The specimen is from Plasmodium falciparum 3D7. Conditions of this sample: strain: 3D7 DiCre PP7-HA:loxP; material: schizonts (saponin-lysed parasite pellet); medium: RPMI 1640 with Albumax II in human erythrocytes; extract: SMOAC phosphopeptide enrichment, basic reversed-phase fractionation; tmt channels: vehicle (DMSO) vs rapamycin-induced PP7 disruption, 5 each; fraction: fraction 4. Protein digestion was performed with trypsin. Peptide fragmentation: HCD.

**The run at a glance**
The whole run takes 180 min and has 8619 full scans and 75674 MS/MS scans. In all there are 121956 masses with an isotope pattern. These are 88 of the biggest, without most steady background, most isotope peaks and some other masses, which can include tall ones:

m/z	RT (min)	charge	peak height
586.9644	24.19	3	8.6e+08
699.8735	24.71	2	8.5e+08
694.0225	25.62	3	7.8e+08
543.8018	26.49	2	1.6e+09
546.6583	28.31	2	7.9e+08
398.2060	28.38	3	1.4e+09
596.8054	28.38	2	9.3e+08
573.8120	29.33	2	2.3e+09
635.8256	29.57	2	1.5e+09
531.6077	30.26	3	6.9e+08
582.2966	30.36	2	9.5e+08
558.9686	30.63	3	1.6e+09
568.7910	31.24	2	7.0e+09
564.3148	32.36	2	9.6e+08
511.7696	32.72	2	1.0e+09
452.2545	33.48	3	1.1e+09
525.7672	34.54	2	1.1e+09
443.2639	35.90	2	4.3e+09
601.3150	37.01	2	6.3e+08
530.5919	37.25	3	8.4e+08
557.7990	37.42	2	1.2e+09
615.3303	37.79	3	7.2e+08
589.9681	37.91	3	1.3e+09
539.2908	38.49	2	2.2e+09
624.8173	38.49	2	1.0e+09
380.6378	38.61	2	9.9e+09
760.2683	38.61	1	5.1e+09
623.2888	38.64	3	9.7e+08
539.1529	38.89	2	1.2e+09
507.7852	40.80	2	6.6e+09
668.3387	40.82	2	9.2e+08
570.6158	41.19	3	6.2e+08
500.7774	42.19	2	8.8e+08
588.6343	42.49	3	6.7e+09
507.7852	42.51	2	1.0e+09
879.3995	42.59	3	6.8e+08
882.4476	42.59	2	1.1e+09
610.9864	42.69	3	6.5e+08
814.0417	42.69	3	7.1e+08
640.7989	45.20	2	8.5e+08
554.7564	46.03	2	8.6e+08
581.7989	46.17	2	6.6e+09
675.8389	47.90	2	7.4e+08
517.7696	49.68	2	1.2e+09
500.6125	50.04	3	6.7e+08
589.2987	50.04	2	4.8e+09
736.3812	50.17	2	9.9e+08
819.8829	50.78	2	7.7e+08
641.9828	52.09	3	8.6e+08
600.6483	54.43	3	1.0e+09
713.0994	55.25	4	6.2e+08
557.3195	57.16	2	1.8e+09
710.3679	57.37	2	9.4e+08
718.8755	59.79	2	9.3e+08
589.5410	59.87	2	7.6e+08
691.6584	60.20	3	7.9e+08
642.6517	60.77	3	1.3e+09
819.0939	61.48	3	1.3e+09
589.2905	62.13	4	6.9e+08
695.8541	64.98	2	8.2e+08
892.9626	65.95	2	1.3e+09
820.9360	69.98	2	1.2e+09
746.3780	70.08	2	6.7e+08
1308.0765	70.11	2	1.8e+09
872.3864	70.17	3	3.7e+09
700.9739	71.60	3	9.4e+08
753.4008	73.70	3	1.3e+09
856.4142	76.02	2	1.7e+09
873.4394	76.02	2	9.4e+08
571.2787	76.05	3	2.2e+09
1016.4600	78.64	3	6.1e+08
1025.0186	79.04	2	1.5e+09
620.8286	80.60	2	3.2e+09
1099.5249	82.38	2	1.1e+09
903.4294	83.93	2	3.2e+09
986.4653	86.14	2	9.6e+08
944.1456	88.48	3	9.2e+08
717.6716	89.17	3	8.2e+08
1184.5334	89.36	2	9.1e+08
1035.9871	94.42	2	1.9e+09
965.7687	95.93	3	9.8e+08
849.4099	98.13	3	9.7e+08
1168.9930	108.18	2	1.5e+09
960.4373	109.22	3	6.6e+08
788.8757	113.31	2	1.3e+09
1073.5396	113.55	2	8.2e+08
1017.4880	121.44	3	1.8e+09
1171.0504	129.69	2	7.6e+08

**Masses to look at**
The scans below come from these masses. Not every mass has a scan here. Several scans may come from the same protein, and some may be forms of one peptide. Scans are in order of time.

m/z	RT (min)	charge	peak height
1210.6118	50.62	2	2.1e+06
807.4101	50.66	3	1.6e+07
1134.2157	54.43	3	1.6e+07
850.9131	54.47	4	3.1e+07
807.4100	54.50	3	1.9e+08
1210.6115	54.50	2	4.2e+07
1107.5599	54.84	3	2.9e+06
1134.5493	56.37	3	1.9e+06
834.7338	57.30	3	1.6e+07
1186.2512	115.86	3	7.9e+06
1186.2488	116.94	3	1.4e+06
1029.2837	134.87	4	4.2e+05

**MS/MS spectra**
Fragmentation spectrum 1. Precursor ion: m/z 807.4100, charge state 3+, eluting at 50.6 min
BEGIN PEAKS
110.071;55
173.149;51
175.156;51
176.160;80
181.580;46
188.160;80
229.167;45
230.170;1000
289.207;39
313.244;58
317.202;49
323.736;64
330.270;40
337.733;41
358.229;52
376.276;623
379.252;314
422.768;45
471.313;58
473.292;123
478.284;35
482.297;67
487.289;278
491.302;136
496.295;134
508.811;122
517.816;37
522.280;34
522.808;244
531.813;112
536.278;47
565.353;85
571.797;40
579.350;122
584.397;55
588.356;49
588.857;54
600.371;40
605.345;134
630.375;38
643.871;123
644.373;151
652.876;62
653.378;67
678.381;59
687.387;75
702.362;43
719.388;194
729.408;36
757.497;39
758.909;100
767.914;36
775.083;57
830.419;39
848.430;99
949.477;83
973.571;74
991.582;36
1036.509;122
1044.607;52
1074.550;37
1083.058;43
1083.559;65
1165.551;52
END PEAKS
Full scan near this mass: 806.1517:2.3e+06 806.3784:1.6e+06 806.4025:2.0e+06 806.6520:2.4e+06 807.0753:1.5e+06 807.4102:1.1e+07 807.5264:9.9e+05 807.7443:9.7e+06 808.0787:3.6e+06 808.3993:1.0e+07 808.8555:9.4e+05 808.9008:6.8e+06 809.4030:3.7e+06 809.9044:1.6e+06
Best match: (+229.16)-SK(+229.16)T(+79.97)SEALESTENNDK(+229.16)
Estimated confidence: fairly high
Lower-ranked matches: (+229.16)-SK(+229.16)TS(+79.97)EALESTENNDK(+229.16) (very low)
These differ only in where the modification sits.
From: U4/U6.U5 small nuclear ribonucleoprotein, putative (PF3D7_0818000, C0H4V5)
Fragment annotation, taking the likeliest candidate:
BEGIN PEAKS
110.071;55 unknown
173.149;51 unknown
175.156;51 unknown
176.160;80 unknown
181.580;46 unknown
188.160;80 unknown
229.167;45 unknown
230.170;1000 cleaved tag
289.207;39 a1
313.244;58 unknown
317.202;49 b1
323.736;64 unknown
330.270;40 unknown
337.733;41 b2^2+
358.229;52 unknown
376.276;623 y1
379.252;314 b3-98^2+
422.768;45 b4-98^2+
471.313;58 unknown
473.292;123 y2-18
478.284;35 unknown
482.297;67 unknown
487.289;278 b5-98^2+
491.302;136 y2
496.295;134 unknown
508.811;122 unknown
517.816;37 unknown
522.280;34 unknown
522.808;244 b6-98^2+
531.813;112 unknown
536.278;47 b5^2+
565.353;85 unknown
571.797;40 b6^2+
579.350;122 b7-98^2+
584.397;55 unknown
588.356;49 unknown
588.857;54 unknown
600.371;40 unknown
605.345;134 y3
630.375;38 unknown
643.871;123 b8-98^2+
644.373;151 b8-98^2+ isotope
652.876;62 unknown
653.378;67 unknown
678.381;59 unknown
687.387;75 b9-98^2+
702.362;43 y4-17
719.388;194 y4
729.408;36 unknown
757.497;39 b3-98
758.909;100 unknown
767.914;36 unknown
775.083;57 unknown
830.419;39 y5-18
848.430;99 y5
949.477;83 y6
973.571;74 b5-98
991.582;36 unknown
1036.509;122 y7
1044.607;52 b6-98
1074.550;37 unknown
1083.058;43 unknown
1083.559;65 unknown
1165.551;52 y8
END PEAKS

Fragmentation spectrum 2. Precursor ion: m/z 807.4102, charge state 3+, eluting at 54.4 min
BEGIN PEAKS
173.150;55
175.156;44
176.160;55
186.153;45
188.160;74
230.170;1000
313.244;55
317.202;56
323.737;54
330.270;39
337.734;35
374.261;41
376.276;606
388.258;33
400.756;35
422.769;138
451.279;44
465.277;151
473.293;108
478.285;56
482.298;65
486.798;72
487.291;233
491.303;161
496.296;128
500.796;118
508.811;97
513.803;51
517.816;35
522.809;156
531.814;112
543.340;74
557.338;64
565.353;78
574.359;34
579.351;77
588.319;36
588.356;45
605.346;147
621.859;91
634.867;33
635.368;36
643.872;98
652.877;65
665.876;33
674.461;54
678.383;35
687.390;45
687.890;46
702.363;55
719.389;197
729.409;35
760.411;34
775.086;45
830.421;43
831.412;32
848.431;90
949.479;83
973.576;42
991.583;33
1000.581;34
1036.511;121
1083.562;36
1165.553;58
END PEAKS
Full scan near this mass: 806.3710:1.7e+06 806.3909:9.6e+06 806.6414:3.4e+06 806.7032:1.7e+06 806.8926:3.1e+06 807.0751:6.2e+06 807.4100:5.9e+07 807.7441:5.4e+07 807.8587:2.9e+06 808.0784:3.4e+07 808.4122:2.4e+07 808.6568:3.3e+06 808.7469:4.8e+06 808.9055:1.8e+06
Same precursor as scan 1, but 4 min later. A modification may sit on another residue here, which would move the fragments between the two sites. Shared peaks include scan 1's y1, y2, y3, y4, y5, y6, y7 and y8.
Best match: (+229.16)-SK(+229.16)TS(+79.97)EALESTENNDK(+229.16)
Estimated confidence: fairly high
From: U4/U6.U5 small nuclear ribonucleoprotein, putative (PF3D7_0818000, C0H4V5)
Fragment annotation:
BEGIN PEAKS
173.150;55 unknown
175.156;44 unknown
176.160;55 unknown
186.153;45 unknown
188.160;74 unknown
230.170;1000 cleaved tag
313.244;55 unknown
317.202;56 b1
323.737;54 unknown
330.270;39 unknown
337.734;35 b2^2+
374.261;41 unknown
376.276;606 y1
388.258;33 b3^2+
400.756;35 unknown
422.769;138 b4-98^2+
451.279;44 unknown
465.277;151 unknown
473.293;108 y2-18
478.285;56 unknown
482.298;65 unknown
486.798;72 unknown
487.291;233 b5-98^2+
491.303;161 y2
496.296;128 unknown
500.796;118 unknown
508.811;97 unknown
513.803;51 unknown
517.816;35 unknown
522.809;156 b6-98^2+
531.814;112 unknown
543.340;74 unknown
557.338;64 unknown
565.353;78 unknown
574.359;34 unknown
579.351;77 b7-98^2+
588.319;36 y3-17
588.356;45 unknown
605.346;147 y3
621.859;91 unknown
634.867;33 unknown
635.368;36 unknown
643.872;98 b8-98^2+
652.877;65 unknown
665.876;33 unknown
674.461;54 b2
678.383;35 unknown
687.390;45 b9-98^2+
687.890;46 b9-98^2+ isotope
702.363;55 y4-17
719.389;197 y4
729.409;35 unknown
760.411;34 unknown
775.086;45 unknown
830.421;43 y5-18
831.412;32 y5-17
848.431;90 y5
949.479;83 y6
973.576;42 b5-98
991.583;33 unknown
1000.581;34 unknown
1036.511;121 y7
1083.562;36 unknown
1165.553;58 y8
END PEAKS

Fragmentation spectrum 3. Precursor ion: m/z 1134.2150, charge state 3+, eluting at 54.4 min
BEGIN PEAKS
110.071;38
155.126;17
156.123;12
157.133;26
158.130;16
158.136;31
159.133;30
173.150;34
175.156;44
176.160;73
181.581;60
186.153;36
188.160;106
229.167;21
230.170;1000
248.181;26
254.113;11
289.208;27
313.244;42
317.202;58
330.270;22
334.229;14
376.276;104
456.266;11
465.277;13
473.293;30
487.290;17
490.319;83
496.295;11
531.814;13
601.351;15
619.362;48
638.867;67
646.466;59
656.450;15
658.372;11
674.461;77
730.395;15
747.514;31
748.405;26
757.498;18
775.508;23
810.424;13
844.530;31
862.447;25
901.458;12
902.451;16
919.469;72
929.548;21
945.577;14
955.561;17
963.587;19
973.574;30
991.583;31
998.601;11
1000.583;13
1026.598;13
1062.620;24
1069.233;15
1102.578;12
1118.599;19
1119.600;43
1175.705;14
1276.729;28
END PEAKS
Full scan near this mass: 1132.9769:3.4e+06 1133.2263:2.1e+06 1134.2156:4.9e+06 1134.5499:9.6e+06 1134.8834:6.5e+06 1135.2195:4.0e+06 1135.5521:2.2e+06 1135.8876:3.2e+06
Relative to scan 2, this peptide measures about 980.41 Da heavier. The peaks in common include scan 2's b1, b2 and y1.
Best match: (+229.16)-SK(+229.16)TSEALES(+79.97)T(+79.97)ENNDK(+229.16)GNEENK(+229.16)
Estimated confidence: high
From: U4/U6.U5 small nuclear ribonucleoprotein, putative (PF3D7_0818000, C0H4V5)
Fragment annotation:
BEGIN PEAKS
110.071;38 unknown
155.126;17 unknown
156.123;12 unknown
157.133;26 unknown
158.130;16 unknown
158.136;31 unknown
159.133;30 unknown
173.150;34 unknown
175.156;44 unknown
176.160;73 unknown
181.581;60 unknown
186.153;36 unknown
188.160;106 unknown
229.167;21 unknown
230.170;1000 cleaved tag
248.181;26 unknown
254.113;11 unknown
289.208;27 a1
313.244;42 unknown
317.202;58 b1
330.270;22 unknown
334.229;14 unknown
376.276;104 y1
456.266;11 unknown
465.277;13 unknown
473.293;30 y2-17
487.290;17 b5-18^2+
490.319;83 y2
496.295;11 b5^2+
531.814;13 b6^2+
601.351;15 y3-18
619.362;48 y3
638.867;67 y7^2+
646.466;59 a2
656.450;15 b2-18
658.372;11 int(K(+229.16)GNE)
674.461;77 b2
730.395;15 y4-18
747.514;31 a3
748.405;26 y4
757.498;18 b3-18
775.508;23 b3
810.424;13 y10^2+
844.530;31 b4-18
862.447;25 y5
901.458;12 y6-18
902.451;16 y6-17
919.469;72 y6
929.548;21 unknown
945.577;14 unknown
955.561;17 unknown
963.587;19 a5
973.574;30 b5-18
991.583;31 b5
998.601;11 unknown
1000.583;13 unknown
1026.598;13 unknown
1062.620;24 b6
1069.233;15 unknown
1102.578;12 unknown
1118.599;19 unknown
1119.600;43 unknown
1175.705;14 b7
1276.729;28 y7
END PEAKS

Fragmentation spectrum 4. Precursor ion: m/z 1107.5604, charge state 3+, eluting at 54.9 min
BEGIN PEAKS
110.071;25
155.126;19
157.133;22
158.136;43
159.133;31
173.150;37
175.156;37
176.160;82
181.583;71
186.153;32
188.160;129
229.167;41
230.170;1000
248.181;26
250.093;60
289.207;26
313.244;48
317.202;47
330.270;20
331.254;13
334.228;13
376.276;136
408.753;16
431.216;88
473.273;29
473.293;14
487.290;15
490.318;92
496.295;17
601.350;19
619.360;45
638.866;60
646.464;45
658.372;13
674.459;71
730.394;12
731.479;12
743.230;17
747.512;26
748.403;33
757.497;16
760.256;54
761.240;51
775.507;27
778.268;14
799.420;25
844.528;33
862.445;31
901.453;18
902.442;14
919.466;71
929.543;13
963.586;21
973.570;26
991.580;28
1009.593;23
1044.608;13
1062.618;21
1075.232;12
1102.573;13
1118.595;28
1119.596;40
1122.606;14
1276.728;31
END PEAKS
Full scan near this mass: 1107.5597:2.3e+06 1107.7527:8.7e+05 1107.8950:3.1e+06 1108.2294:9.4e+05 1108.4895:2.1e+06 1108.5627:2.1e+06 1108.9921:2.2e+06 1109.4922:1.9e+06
Against scan 3, this peptide measures about 79.96 Da lighter. Recurring here: scan 3's y1, y2, y3, y4, y5, y6, y7 and y7^2+.
Best match: (+229.16)-SK(+229.16)TSEALES(+79.97)TENNDK(+229.16)GNEENK(+229.16)
Estimated confidence: low
Lower-ranked matches: (+229.16)-SK(+229.16)TSEALEST(+79.97)ENNDK(+229.16)GNEENK(+229.16) (very low)
These differ only in where the modification sits.
From: U4/U6.U5 small nuclear ribonucleoprotein, putative (PF3D7_0818000, C0H4V5)
Fragment annotation, taking the likeliest candidate:
BEGIN PEAKS
110.071;25 unknown
155.126;19 unknown
157.133;22 unknown
158.136;43 unknown
159.133;31 unknown
173.150;37 unknown
175.156;37 unknown
176.160;82 unknown
181.583;71 unknown
186.153;32 unknown
188.160;129 unknown
229.167;41 unknown
230.170;1000 cleaved tag
248.181;26 unknown
250.093;60 unknown
289.207;26 a1
313.244;48 unknown
317.202;47 b1
330.270;20 unknown
331.254;13 unknown
334.228;13 unknown
376.276;136 y1
408.753;16 unknown
431.216;88 unknown
473.273;29 unknown
473.293;14 y2-17
487.290;15 b5-18^2+
490.318;92 y2
496.295;17 b5^2+
601.350;19 y3-18
619.360;45 y3
638.866;60 y7^2+
646.464;45 a2
658.372;13 int(K(+229.16)GNE)
674.459;71 b2
730.394;12 y4-18
731.479;12 unknown
743.230;17 unknown
747.512;26 a3
748.403;33 y4
757.497;16 b3-18
760.256;54 unknown
761.240;51 unknown
775.507;27 b3
778.268;14 unknown
799.420;25 unknown
844.528;33 b4-18
862.445;31 y5
901.453;18 y6-18
902.442;14 y6-17
919.466;71 y6
929.543;13 unknown
963.586;21 a5
973.570;26 b5-18
991.580;28 b5
1009.593;23 unknown
1044.608;13 b6-18
1062.618;21 b6
1075.232;12 unknown
1102.573;13 unknown
1118.595;28 unknown
1119.596;40 unknown
1122.606;14 unknown
1276.728;31 y7
END PEAKS

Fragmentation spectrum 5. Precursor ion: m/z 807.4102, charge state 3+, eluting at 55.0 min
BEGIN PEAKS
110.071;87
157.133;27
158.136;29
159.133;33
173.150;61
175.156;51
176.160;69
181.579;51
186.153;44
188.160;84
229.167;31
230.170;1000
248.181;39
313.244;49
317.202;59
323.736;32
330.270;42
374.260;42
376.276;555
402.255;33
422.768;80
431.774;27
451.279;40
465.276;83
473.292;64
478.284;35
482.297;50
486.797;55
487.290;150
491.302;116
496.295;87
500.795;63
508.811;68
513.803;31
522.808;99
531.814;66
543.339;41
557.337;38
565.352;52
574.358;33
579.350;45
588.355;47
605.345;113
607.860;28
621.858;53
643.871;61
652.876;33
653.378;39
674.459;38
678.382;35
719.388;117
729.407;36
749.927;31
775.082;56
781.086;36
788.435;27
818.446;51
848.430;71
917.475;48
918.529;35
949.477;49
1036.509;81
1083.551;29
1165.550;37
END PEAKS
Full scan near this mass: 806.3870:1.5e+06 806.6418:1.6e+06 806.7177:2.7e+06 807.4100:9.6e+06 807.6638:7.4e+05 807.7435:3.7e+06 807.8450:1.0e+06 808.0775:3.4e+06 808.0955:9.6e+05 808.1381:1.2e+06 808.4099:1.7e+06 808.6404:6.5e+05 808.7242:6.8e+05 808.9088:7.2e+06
Same precursor as scan 2. The peaks in common include that scan's y1, y2, y3, y4, y5, y6, y7 and y8.
Best match: (+229.16)-SK(+229.16)TS(+79.97)EALESTENNDK(+229.16)
Estimated confidence: medium
Lower-ranked matches: (+229.16)-SK(+229.16)T(+79.97)SEALESTENNDK(+229.16) (very low)
These differ only in where the modification sits.
From: U4/U6.U5 small nuclear ribonucleoprotein, putative (PF3D7_0818000, C0H4V5)
Fragment annotation, taking the likeliest candidate:
BEGIN PEAKS
110.071;87 unknown
157.133;27 unknown
158.136;29 unknown
159.133;33 unknown
173.150;61 unknown
175.156;51 unknown
176.160;69 unknown
181.579;51 unknown
186.153;44 unknown
188.160;84 unknown
229.167;31 unknown
230.170;1000 cleaved tag
248.181;39 unknown
313.244;49 unknown
317.202;59 b1
323.736;32 unknown
330.270;42 unknown
374.260;42 unknown
376.276;555 y1
402.255;33 unknown
422.768;80 b4-98^2+
431.774;27 unknown
451.279;40 unknown
465.276;83 unknown
473.292;64 y2-18
478.284;35 unknown
482.297;50 unknown
486.797;55 unknown
487.290;150 b5-98^2+
491.302;116 y2
496.295;87 unknown
500.795;63 unknown
508.811;68 unknown
513.803;31 unknown
522.808;99 b6-98^2+
531.814;66 unknown
543.339;41 unknown
557.337;38 unknown
565.352;52 unknown
574.358;33 unknown
579.350;45 b7-98^2+
588.355;47 unknown
605.345;113 y3
607.860;28 unknown
621.858;53 unknown
643.871;61 b8-98^2+
652.876;33 unknown
653.378;39 unknown
674.459;38 b2
678.382;35 unknown
719.388;117 y4
729.407;36 unknown
749.927;31 unknown
775.082;56 unknown
781.086;36 unknown
788.435;27 unknown
818.446;51 unknown
848.430;71 y5
917.475;48 unknown
918.529;35 unknown
949.477;49 y6
1036.509;81 y7
1083.551;29 unknown
1165.550;37 y8
END PEAKS

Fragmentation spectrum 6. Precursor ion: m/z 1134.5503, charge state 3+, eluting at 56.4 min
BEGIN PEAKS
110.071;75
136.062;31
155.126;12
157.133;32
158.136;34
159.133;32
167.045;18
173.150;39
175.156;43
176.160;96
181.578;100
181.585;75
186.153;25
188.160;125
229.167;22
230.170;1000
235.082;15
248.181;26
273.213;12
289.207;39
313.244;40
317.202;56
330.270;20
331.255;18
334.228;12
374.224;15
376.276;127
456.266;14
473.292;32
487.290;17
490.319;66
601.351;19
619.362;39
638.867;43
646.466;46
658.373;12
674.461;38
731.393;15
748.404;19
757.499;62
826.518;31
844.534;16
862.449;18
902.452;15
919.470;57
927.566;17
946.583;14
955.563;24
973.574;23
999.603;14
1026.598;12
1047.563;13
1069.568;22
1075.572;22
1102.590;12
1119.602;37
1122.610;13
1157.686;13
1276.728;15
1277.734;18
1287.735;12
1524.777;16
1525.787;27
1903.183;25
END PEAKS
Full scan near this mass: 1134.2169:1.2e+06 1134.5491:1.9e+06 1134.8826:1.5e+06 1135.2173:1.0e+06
Best match: (+229.16)-SK(+229.16)T(+79.97)SEALES(+79.97)TENNDK(+229.16)GNEENK(+229.16) as its M+1 isotope
Estimated confidence: low
Lower-ranked matches: (+229.16)-SK(+229.16)T(+79.97)SEALEST(+79.97)ENNDK(+229.16)GNEENK(+229.16) as its M+1 isotope (very low); (+229.16)-SK(+229.16)TS(+79.97)EALES(+79.97)TENNDK(+229.16)GNEENK(+229.16) as its M+1 isotope (very low); (+229.16)-SK(+229.16)TS(+79.97)EALEST(+79.97)ENNDK(+229.16)GNEENK(+229.16) as its M+1 isotope (very low)
These differ only in where the modification sits.
From: U4/U6.U5 small nuclear ribonucleoprotein, putative (PF3D7_0818000, C0H4V5)
Fragment annotation, taking the likeliest candidate:
BEGIN PEAKS
110.071;75 unknown
136.062;31 unknown
155.126;12 unknown
157.133;32 unknown
158.136;34 unknown
159.133;32 unknown
167.045;18 unknown
173.150;39 unknown
175.156;43 unknown
176.160;96 unknown
181.578;100 unknown
181.585;75 unknown
186.153;25 unknown
188.160;125 unknown
229.167;22 unknown
230.170;1000 cleaved tag
235.082;15 unknown
248.181;26 unknown
273.213;12 unknown
289.207;39 a1
313.244;40 unknown
317.202;56 b1
330.270;20 unknown
331.255;18 unknown
334.228;12 unknown
374.224;15 unknown
376.276;127 y1
456.266;14 unknown
473.292;32 y2-17
487.290;17 b5-98^2+
490.319;66 y2
601.351;19 y3-18
619.362;39 y3
638.867;43 y7^2+
646.466;46 a2
658.373;12 int(K(+229.16)GNE)
674.461;38 b2
731.393;15 unknown
748.404;19 y4
757.499;62 b3-98
826.518;31 unknown
844.534;16 b4-98
862.449;18 y5
902.452;15 unknown
919.470;57 y6
927.566;17 unknown
946.583;14 unknown
955.563;24 unknown
973.574;23 b5-98
999.603;14 unknown
1026.598;12 unknown
1047.563;13 unknown
1069.568;22 unknown
1075.572;22 unknown
1102.590;12 unknown
1119.602;37 unknown
1122.610;13 unknown
1157.686;13 b7-98
1276.728;15 y7
1277.734;18 y7 isotope
1287.735;12 unknown
1524.777;16 unknown
1525.787;27 unknown
1903.183;25 unknown
END PEAKS

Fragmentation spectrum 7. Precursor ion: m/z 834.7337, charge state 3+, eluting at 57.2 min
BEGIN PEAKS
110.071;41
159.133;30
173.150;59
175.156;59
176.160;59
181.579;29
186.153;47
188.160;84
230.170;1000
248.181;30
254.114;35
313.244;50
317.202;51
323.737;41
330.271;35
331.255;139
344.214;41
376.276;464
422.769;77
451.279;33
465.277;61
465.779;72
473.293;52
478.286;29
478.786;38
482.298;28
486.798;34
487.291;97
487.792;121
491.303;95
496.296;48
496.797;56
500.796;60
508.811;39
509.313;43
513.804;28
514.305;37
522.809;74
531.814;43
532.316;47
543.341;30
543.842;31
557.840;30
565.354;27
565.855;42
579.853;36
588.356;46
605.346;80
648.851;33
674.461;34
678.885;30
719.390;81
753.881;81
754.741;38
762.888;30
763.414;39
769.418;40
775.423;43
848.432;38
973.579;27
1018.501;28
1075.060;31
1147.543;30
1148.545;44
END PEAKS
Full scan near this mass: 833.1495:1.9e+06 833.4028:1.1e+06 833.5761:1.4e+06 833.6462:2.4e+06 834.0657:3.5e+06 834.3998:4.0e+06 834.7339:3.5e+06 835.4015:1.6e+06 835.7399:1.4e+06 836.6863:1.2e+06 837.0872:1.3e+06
Best match: (+229.16)-SK(+229.16)TS(+79.97)EALES(+79.97)TENNDK(+229.16) as its M+2 isotope
Estimated confidence: low
Lower-ranked matches: (+229.16)-SK(+229.16)TS(+79.97)EALEST(+79.97)ENNDK(+229.16) as its M+2 isotope (very low); (+229.16)-SK(+229.16)T(+79.97)SEALES(+79.97)TENNDK(+229.16) as its M+2 isotope (very low); (+229.16)-SK(+229.16)T(+79.97)SEALEST(+79.97)ENNDK(+229.16) as its M+2 isotope (very low)
These differ only in where the modification sits.
From: U4/U6.U5 small nuclear ribonucleoprotein, putative (PF3D7_0818000, C0H4V5)
Fragment annotation, taking the likeliest candidate:
BEGIN PEAKS
110.071;41 unknown
159.133;30 unknown
173.150;59 unknown
175.156;59 unknown
176.160;59 unknown
181.579;29 unknown
186.153;47 unknown
188.160;84 unknown
230.170;1000 cleaved tag
248.181;30 unknown
254.114;35 unknown
313.244;50 unknown
317.202;51 b1
323.737;41 unknown
330.271;35 unknown
331.255;139 unknown
344.214;41 unknown
376.276;464 y1
422.769;77 b4-98^2+
451.279;33 unknown
465.277;61 unknown
465.779;72 unknown
473.293;52 y2-18
478.286;29 unknown
478.786;38 unknown
482.298;28 unknown
486.798;34 unknown
487.291;97 b5-98^2+
487.792;121 b5-98^2+ isotope
491.303;95 y2
496.296;48 unknown
496.797;56 unknown
500.796;60 unknown
508.811;39 unknown
509.313;43 unknown
513.804;28 unknown
514.305;37 unknown
522.809;74 b6-98^2+
531.814;43 unknown
532.316;47 unknown
543.341;30 unknown
543.842;31 unknown
557.840;30 unknown
565.354;27 unknown
565.855;42 unknown
579.853;36 unknown
588.356;46 unknown
605.346;80 y3
648.851;33 unknown
674.461;34 b2
678.885;30 unknown
719.390;81 y4
753.881;81 unknown
754.741;38 unknown
762.888;30 unknown
763.414;39 unknown
769.418;40 unknown
775.423;43 unknown
848.432;38 y5
973.579;27 b5-98
1018.501;28 y7-98
1075.060;31 unknown
1147.543;30 y8-98
1148.545;44 y8-98 isotope
END PEAKS

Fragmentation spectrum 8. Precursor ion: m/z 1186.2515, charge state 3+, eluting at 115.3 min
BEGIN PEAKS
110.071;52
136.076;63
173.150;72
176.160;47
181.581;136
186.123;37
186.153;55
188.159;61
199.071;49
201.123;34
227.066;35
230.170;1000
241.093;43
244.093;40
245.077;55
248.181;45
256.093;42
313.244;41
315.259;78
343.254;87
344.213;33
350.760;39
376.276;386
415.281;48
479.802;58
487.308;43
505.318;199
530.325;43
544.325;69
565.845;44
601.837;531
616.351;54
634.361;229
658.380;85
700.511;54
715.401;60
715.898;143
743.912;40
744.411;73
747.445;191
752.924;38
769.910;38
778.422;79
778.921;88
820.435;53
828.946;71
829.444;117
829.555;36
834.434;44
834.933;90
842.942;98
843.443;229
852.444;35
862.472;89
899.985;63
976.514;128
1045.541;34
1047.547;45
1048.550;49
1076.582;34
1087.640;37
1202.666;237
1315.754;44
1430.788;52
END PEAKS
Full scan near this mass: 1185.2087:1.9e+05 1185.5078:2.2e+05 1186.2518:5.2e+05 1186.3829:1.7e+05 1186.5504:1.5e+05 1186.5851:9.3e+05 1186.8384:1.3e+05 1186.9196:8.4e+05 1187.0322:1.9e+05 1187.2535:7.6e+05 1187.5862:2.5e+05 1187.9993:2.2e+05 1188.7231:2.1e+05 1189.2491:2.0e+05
Best match: (+229.16)-IK(+229.16)EEEDINGS(+79.97)EIVEDENVNDIEEK(+229.16)
Estimated confidence: high
From: Translation elongation factor EF-1, subunit alpha, putative (PF3D7_1123400, Q8IIC9)
Fragment annotation:
BEGIN PEAKS
110.071;52 unknown
136.076;63 unknown
173.150;72 unknown
176.160;47 unknown
181.581;136 unknown
186.123;37 unknown
186.153;55 unknown
188.159;61 unknown
199.071;49 unknown
201.123;34 unknown
227.066;35 int(ED-18)
230.170;1000 cleaved tag
241.093;43 unknown
244.093;40 int(EN)
245.077;55 int(ED)
248.181;45 unknown
256.093;42 unknown
313.244;41 unknown
315.259;78 a1
343.254;87 b1
344.213;33 unknown
350.760;39 b2^2+
376.276;386 y1
415.281;48 b3^2+
479.802;58 b4^2+
487.308;43 y2-18
505.318;199 y2
530.325;43 unknown
544.325;69 b5^2+
565.845;44 unknown
601.837;531 b6^2+
616.351;54 y3-18
634.361;229 y3
658.380;85 b7^2+
700.511;54 b2
715.401;60 b8^2+
715.898;143 unknown
743.912;40 b9^2+
744.411;73 unknown
747.445;191 y4
752.924;38 unknown
769.910;38 unknown
778.422;79 b10-98^2+
778.921;88 b10-98^2+ isotope
820.435;53 unknown
828.946;71 unknown
829.444;117 unknown
829.555;36 b3
834.434;44 unknown
834.933;90 unknown
842.942;98 b11-98^2+
843.443;229 unknown
852.444;35 unknown
862.472;89 y5
899.985;63 unknown
976.514;128 y6
1045.541;34 unknown
1047.547;45 unknown
1048.550;49 unknown
1076.582;34 unknown
1087.640;37 b5
1202.666;237 b6
1315.754;44 b7
1430.788;52 unknown
END PEAKS

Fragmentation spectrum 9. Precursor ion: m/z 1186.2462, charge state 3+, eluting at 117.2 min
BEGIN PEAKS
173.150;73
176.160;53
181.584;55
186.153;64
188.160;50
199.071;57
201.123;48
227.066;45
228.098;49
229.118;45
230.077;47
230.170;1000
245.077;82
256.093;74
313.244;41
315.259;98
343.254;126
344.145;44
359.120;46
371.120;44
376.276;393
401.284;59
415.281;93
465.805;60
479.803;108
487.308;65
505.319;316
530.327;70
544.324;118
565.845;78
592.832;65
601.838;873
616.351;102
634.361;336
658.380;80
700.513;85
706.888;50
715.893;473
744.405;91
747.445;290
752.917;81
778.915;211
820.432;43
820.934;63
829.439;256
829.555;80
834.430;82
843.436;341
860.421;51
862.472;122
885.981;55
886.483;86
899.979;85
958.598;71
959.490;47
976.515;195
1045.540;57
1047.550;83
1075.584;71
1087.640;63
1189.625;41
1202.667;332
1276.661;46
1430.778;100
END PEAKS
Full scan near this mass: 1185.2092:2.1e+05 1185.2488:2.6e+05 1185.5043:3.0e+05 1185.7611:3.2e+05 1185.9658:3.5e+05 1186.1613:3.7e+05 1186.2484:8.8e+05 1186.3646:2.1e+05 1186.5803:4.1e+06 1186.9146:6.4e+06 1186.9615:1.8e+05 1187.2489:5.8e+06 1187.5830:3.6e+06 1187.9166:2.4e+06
Same precursor as scan 8, but 2 min later. Shared peaks include that scan's b6^2+, b7^2+, y1, y2, y3, y4, y5 and y6.
Best match: (+229.16)-IK(+229.16)EEEDINGS(+79.97)EIVEDENVNDIEEK(+229.16)
Estimated confidence: high
From: Translation elongation factor EF-1, subunit alpha, putative (PF3D7_1123400, Q8IIC9)
Fragment annotation:
BEGIN PEAKS
173.150;73 unknown
176.160;53 unknown
181.584;55 unknown
186.153;64 unknown
188.160;50 unknown
199.071;57 unknown
201.123;48 int(DI-28)
227.066;45 int(ED-18)
228.098;49 unknown
229.118;45 int(DI)
230.077;47 int(ND)
230.170;1000 cleaved tag
245.077;82 int(ED)
256.093;74 unknown
313.244;41 unknown
315.259;98 a1
343.254;126 b1
344.145;44 int(VED)
359.120;46 int(DEN)
371.120;44 unknown
376.276;393 y1
401.284;59 unknown
415.281;93 b3^2+
465.805;60 unknown
479.803;108 b4^2+
487.308;65 y2-18
505.319;316 y2
530.327;70 unknown
544.324;118 b5^2+
565.845;78 unknown
592.832;65 b6-18^2+
601.838;873 b6^2+
616.351;102 y3-18
634.361;336 y3
658.380;80 b7^2+
700.513;85 b2
706.888;50 b8-17^2+
715.893;473 unknown
744.405;91 unknown
747.445;290 y4
752.917;81 unknown
778.915;211 unknown
820.432;43 unknown
820.934;63 unknown
829.439;256 unknown
829.555;80 b3
834.430;82 unknown
843.436;341 unknown
860.421;51 unknown
862.472;122 y5
885.981;55 unknown
886.483;86 unknown
899.979;85 unknown
958.598;71 b4
959.490;47 y6-17
976.515;195 y6
1045.540;57 unknown
1047.550;83 unknown
1075.584;71 y7
1087.640;63 b5
1189.625;41 y8
1202.667;332 b6
1276.661;46 unknown
1430.778;100 unknown
END PEAKS

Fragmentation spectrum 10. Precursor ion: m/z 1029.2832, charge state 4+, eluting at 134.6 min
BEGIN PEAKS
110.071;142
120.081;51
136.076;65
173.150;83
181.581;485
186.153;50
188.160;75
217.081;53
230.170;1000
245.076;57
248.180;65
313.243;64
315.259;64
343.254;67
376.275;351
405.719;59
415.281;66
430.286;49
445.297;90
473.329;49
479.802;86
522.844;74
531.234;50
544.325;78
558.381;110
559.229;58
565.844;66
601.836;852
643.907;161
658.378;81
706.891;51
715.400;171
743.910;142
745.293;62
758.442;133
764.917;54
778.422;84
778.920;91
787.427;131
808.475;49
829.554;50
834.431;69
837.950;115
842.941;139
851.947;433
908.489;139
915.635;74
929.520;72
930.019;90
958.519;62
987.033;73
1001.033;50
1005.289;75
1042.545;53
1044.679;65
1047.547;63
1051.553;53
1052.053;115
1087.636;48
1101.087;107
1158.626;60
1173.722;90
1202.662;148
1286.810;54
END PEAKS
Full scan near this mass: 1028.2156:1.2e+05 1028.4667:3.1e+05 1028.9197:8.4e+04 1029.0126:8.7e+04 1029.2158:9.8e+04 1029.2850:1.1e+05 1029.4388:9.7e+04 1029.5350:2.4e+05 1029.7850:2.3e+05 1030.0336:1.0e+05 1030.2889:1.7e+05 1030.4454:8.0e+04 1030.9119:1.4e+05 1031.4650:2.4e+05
Against scan 8, this peptide measures about 557.37 Da heavier. Shared peaks include that scan's b5, b5^2+, b6, b6^2+, b7^2+, b8^2+, b9^2+ and y1.
Best match: (+229.16)-IK(+229.16)EEEDINGSEIVEDENVNDIEEK(+229.16)IS(+79.97)K(+229.16)
Estimated confidence: high
From: Translation elongation factor EF-1, subunit alpha, putative (PF3D7_1123400, Q8IIC9)
Fragment annotation:
BEGIN PEAKS
110.071;142 unknown
120.081;51 unknown
136.076;65 unknown
173.150;83 unknown
181.581;485 unknown
186.153;50 unknown
188.160;75 unknown
217.081;53 int(SE)
230.170;1000 cleaved tag
245.076;57 int(ED)
248.180;65 unknown
313.243;64 unknown
315.259;64 a1
343.254;67 b1
376.275;351 y1
405.719;59 unknown
415.281;66 b3^2+
430.286;49 unknown
445.297;90 y2-98
473.329;49 unknown
479.802;86 b4^2+
522.844;74 y5-98^2+
531.234;50 unknown
544.325;78 b5^2+
558.381;110 y3-98
559.229;58 unknown
565.844;66 unknown
601.836;852 b6^2+
643.907;161 y7-98^2+
658.378;81 b7^2+
706.891;51 b8-17^2+
715.400;171 b8^2+
743.910;142 b9^2+
745.293;62 unknown
758.442;133 y9-98^2+
764.917;54 unknown
778.422;84 b10-18^2+
778.920;91 b10-17^2+
787.427;131 b10^2+
808.475;49 unknown
829.554;50 b3
834.431;69 unknown
837.950;115 unknown
842.941;139 b11-18^2+
851.947;433 b11^2+
908.489;139 b12^2+
915.635;74 y4-98
929.520;72 y12-98^2+
930.019;90 y12-98^2+ isotope
958.519;62 unknown
987.033;73 y13-98^2+
1001.033;50 unknown
1005.289;75 unknown
1042.545;53 unknown
1044.679;65 y5-98
1047.547;63 unknown
1051.553;53 y14-98^2+
1052.053;115 y14-98^2+ isotope
1087.636;48 b5
1101.087;107 y15-98^2+
1158.626;60 unknown
1173.722;90 y6-98
1202.662;148 b6
1286.810;54 y7-98
END PEAKS

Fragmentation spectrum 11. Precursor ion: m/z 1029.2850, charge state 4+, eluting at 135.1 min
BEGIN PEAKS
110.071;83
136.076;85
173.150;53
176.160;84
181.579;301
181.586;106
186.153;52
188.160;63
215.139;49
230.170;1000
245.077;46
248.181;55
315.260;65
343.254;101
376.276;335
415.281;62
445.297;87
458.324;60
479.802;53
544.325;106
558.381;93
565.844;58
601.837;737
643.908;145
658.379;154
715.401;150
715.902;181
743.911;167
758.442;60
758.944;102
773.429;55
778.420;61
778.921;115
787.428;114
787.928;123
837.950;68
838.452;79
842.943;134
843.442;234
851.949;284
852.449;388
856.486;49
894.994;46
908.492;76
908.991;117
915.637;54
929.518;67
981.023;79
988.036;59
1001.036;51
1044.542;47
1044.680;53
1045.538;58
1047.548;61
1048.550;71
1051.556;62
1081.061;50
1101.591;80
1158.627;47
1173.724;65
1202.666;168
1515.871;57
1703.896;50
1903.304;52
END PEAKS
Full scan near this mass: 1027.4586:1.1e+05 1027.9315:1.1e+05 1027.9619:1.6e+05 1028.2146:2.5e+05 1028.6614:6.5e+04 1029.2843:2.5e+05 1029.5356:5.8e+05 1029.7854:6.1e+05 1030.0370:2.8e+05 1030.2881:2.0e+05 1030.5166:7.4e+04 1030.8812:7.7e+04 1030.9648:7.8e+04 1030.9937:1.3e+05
The same precursor as scan 10. Recurring here: that scan's b6^2+, b7^2+, b8^2+, b9^2+, b10^2+, b11^2+, b12^2+ and y1.
Best match: (+229.16)-IK(+229.16)EEEDINGSEIVEDENVNDIEEK(+229.16)IS(+79.97)K(+229.16)
Estimated confidence: high
From: Translation elongation factor EF-1, subunit alpha, putative (PF3D7_1123400, Q8IIC9)
Fragment annotation:
BEGIN PEAKS
110.071;83 unknown
136.076;85 unknown
173.150;53 unknown
176.160;84 unknown
181.579;301 unknown
181.586;106 unknown
186.153;52 unknown
188.160;63 unknown
215.139;49 unknown
230.170;1000 cleaved tag
245.077;46 int(ED)
248.181;55 unknown
315.260;65 a1
343.254;101 b1
376.276;335 y1
415.281;62 b3^2+
445.297;87 y2-98
458.324;60 y4-98^2+
479.802;53 b4^2+
544.325;106 b5^2+
558.381;93 y3-98
565.844;58 unknown
601.837;737 b6^2+
643.908;145 y7-98^2+
658.379;154 b7^2+
715.401;150 b8^2+
715.902;181 b8^2+ isotope
743.911;167 b9^2+
758.442;60 y9-98^2+
758.944;102 y9-98^2+ isotope
773.429;55 unknown
778.420;61 b10-18^2+
778.921;115 b10-17^2+
787.428;114 b10^2+
787.928;123 b10^2+ isotope
837.950;68 unknown
838.452;79 unknown
842.943;134 b11-18^2+
843.442;234 b11-17^2+
851.949;284 b11^2+
852.449;388 b11^2+ isotope
856.486;49 unknown
894.994;46 unknown
908.492;76 b12^2+
908.991;117 b12^2+ isotope
915.637;54 y4-98
929.518;67 y12-98^2+
981.023;79 unknown
988.036;59 unknown
1001.036;51 unknown
1044.542;47 unknown
1044.680;53 y5-98
1045.538;58 unknown
1047.548;61 unknown
1048.550;71 unknown
1051.556;62 y14-98^2+
1081.061;50 unknown
1101.591;80 unknown
1158.627;47 unknown
1173.724;65 y6-98
1202.666;168 b6
1515.871;57 y9-98
1703.896;50 unknown
1903.304;52 unknown
END PEAKS

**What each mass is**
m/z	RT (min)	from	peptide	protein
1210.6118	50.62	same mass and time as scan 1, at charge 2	(+229.16)-SK(+229.16)T(+79.97)SEALESTENNDK(+229.16) (site uncertain)	U4/U6.U5 small nuclear ribonucleoprotein, putative (C0H4V5)
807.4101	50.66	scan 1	(+229.16)-SK(+229.16)T(+79.97)SEALESTENNDK(+229.16) (site uncertain)	U4/U6.U5 small nuclear ribonucleoprotein, putative (C0H4V5)
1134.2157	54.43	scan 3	(+229.16)-SK(+229.16)TSEALES(+79.97)T(+79.97)ENNDK(+229.16)GNEENK(+229.16)	U4/U6.U5 small nuclear ribonucleoprotein, putative (C0H4V5)
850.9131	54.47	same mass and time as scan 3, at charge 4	(+229.16)-SK(+229.16)TSEALES(+79.97)T(+79.97)ENNDK(+229.16)GNEENK(+229.16)	U4/U6.U5 small nuclear ribonucleoprotein, putative (C0H4V5)
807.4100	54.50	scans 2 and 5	(+229.16)-SK(+229.16)TS(+79.97)EALESTENNDK(+229.16)	U4/U6.U5 small nuclear ribonucleoprotein, putative (C0H4V5)
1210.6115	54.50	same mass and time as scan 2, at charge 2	(+229.16)-SK(+229.16)TS(+79.97)EALESTENNDK(+229.16)	U4/U6.U5 small nuclear ribonucleoprotein, putative (C0H4V5)
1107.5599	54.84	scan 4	(+229.16)-SK(+229.16)TSEALES(+79.97)TENNDK(+229.16)GNEENK(+229.16) (site uncertain)	U4/U6.U5 small nuclear ribonucleoprotein, putative (C0H4V5)
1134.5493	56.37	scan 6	(+229.16)-SK(+229.16)T(+79.97)SEALES(+79.97)TENNDK(+229.16)GNEENK(+229.16) as its M+1 isotope (site uncertain)	U4/U6.U5 small nuclear ribonucleoprotein, putative (C0H4V5)
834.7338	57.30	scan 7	(+229.16)-SK(+229.16)TS(+79.97)EALES(+79.97)TENNDK(+229.16) as its M+2 isotope (site uncertain)	U4/U6.U5 small nuclear ribonucleoprotein, putative (C0H4V5)
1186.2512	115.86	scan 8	(+229.16)-IK(+229.16)EEEDINGS(+79.97)EIVEDENVNDIEEK(+229.16)	Translation elongation factor EF-1, subunit alpha, putative (Q8IIC9)
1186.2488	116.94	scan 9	(+229.16)-IK(+229.16)EEEDINGS(+79.97)EIVEDENVNDIEEK(+229.16)	Translation elongation factor EF-1, subunit alpha, putative (Q8IIC9)
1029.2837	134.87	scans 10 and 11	(+229.16)-IK(+229.16)EEEDINGSEIVEDENVNDIEEK(+229.16)IS(+79.97)K(+229.16)	Translation elongation factor EF-1, subunit alpha, putative (Q8IIC9)

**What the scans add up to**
- Scans 1, 2, 3, 4, 5, 6 and 7: 2 peptides of U4/U6.U5 small nuclear ribonucleoprotein, putative (PF3D7_0818000, C0H4V5). These scans cover residues 8-28 of its 372 residues.
- Scans 8, 9, 10 and 11: 2 peptides of Translation elongation factor EF-1, subunit alpha, putative (PF3D7_1123400, Q8IIC9). These scans cover residues 57-83 of its 555 residues.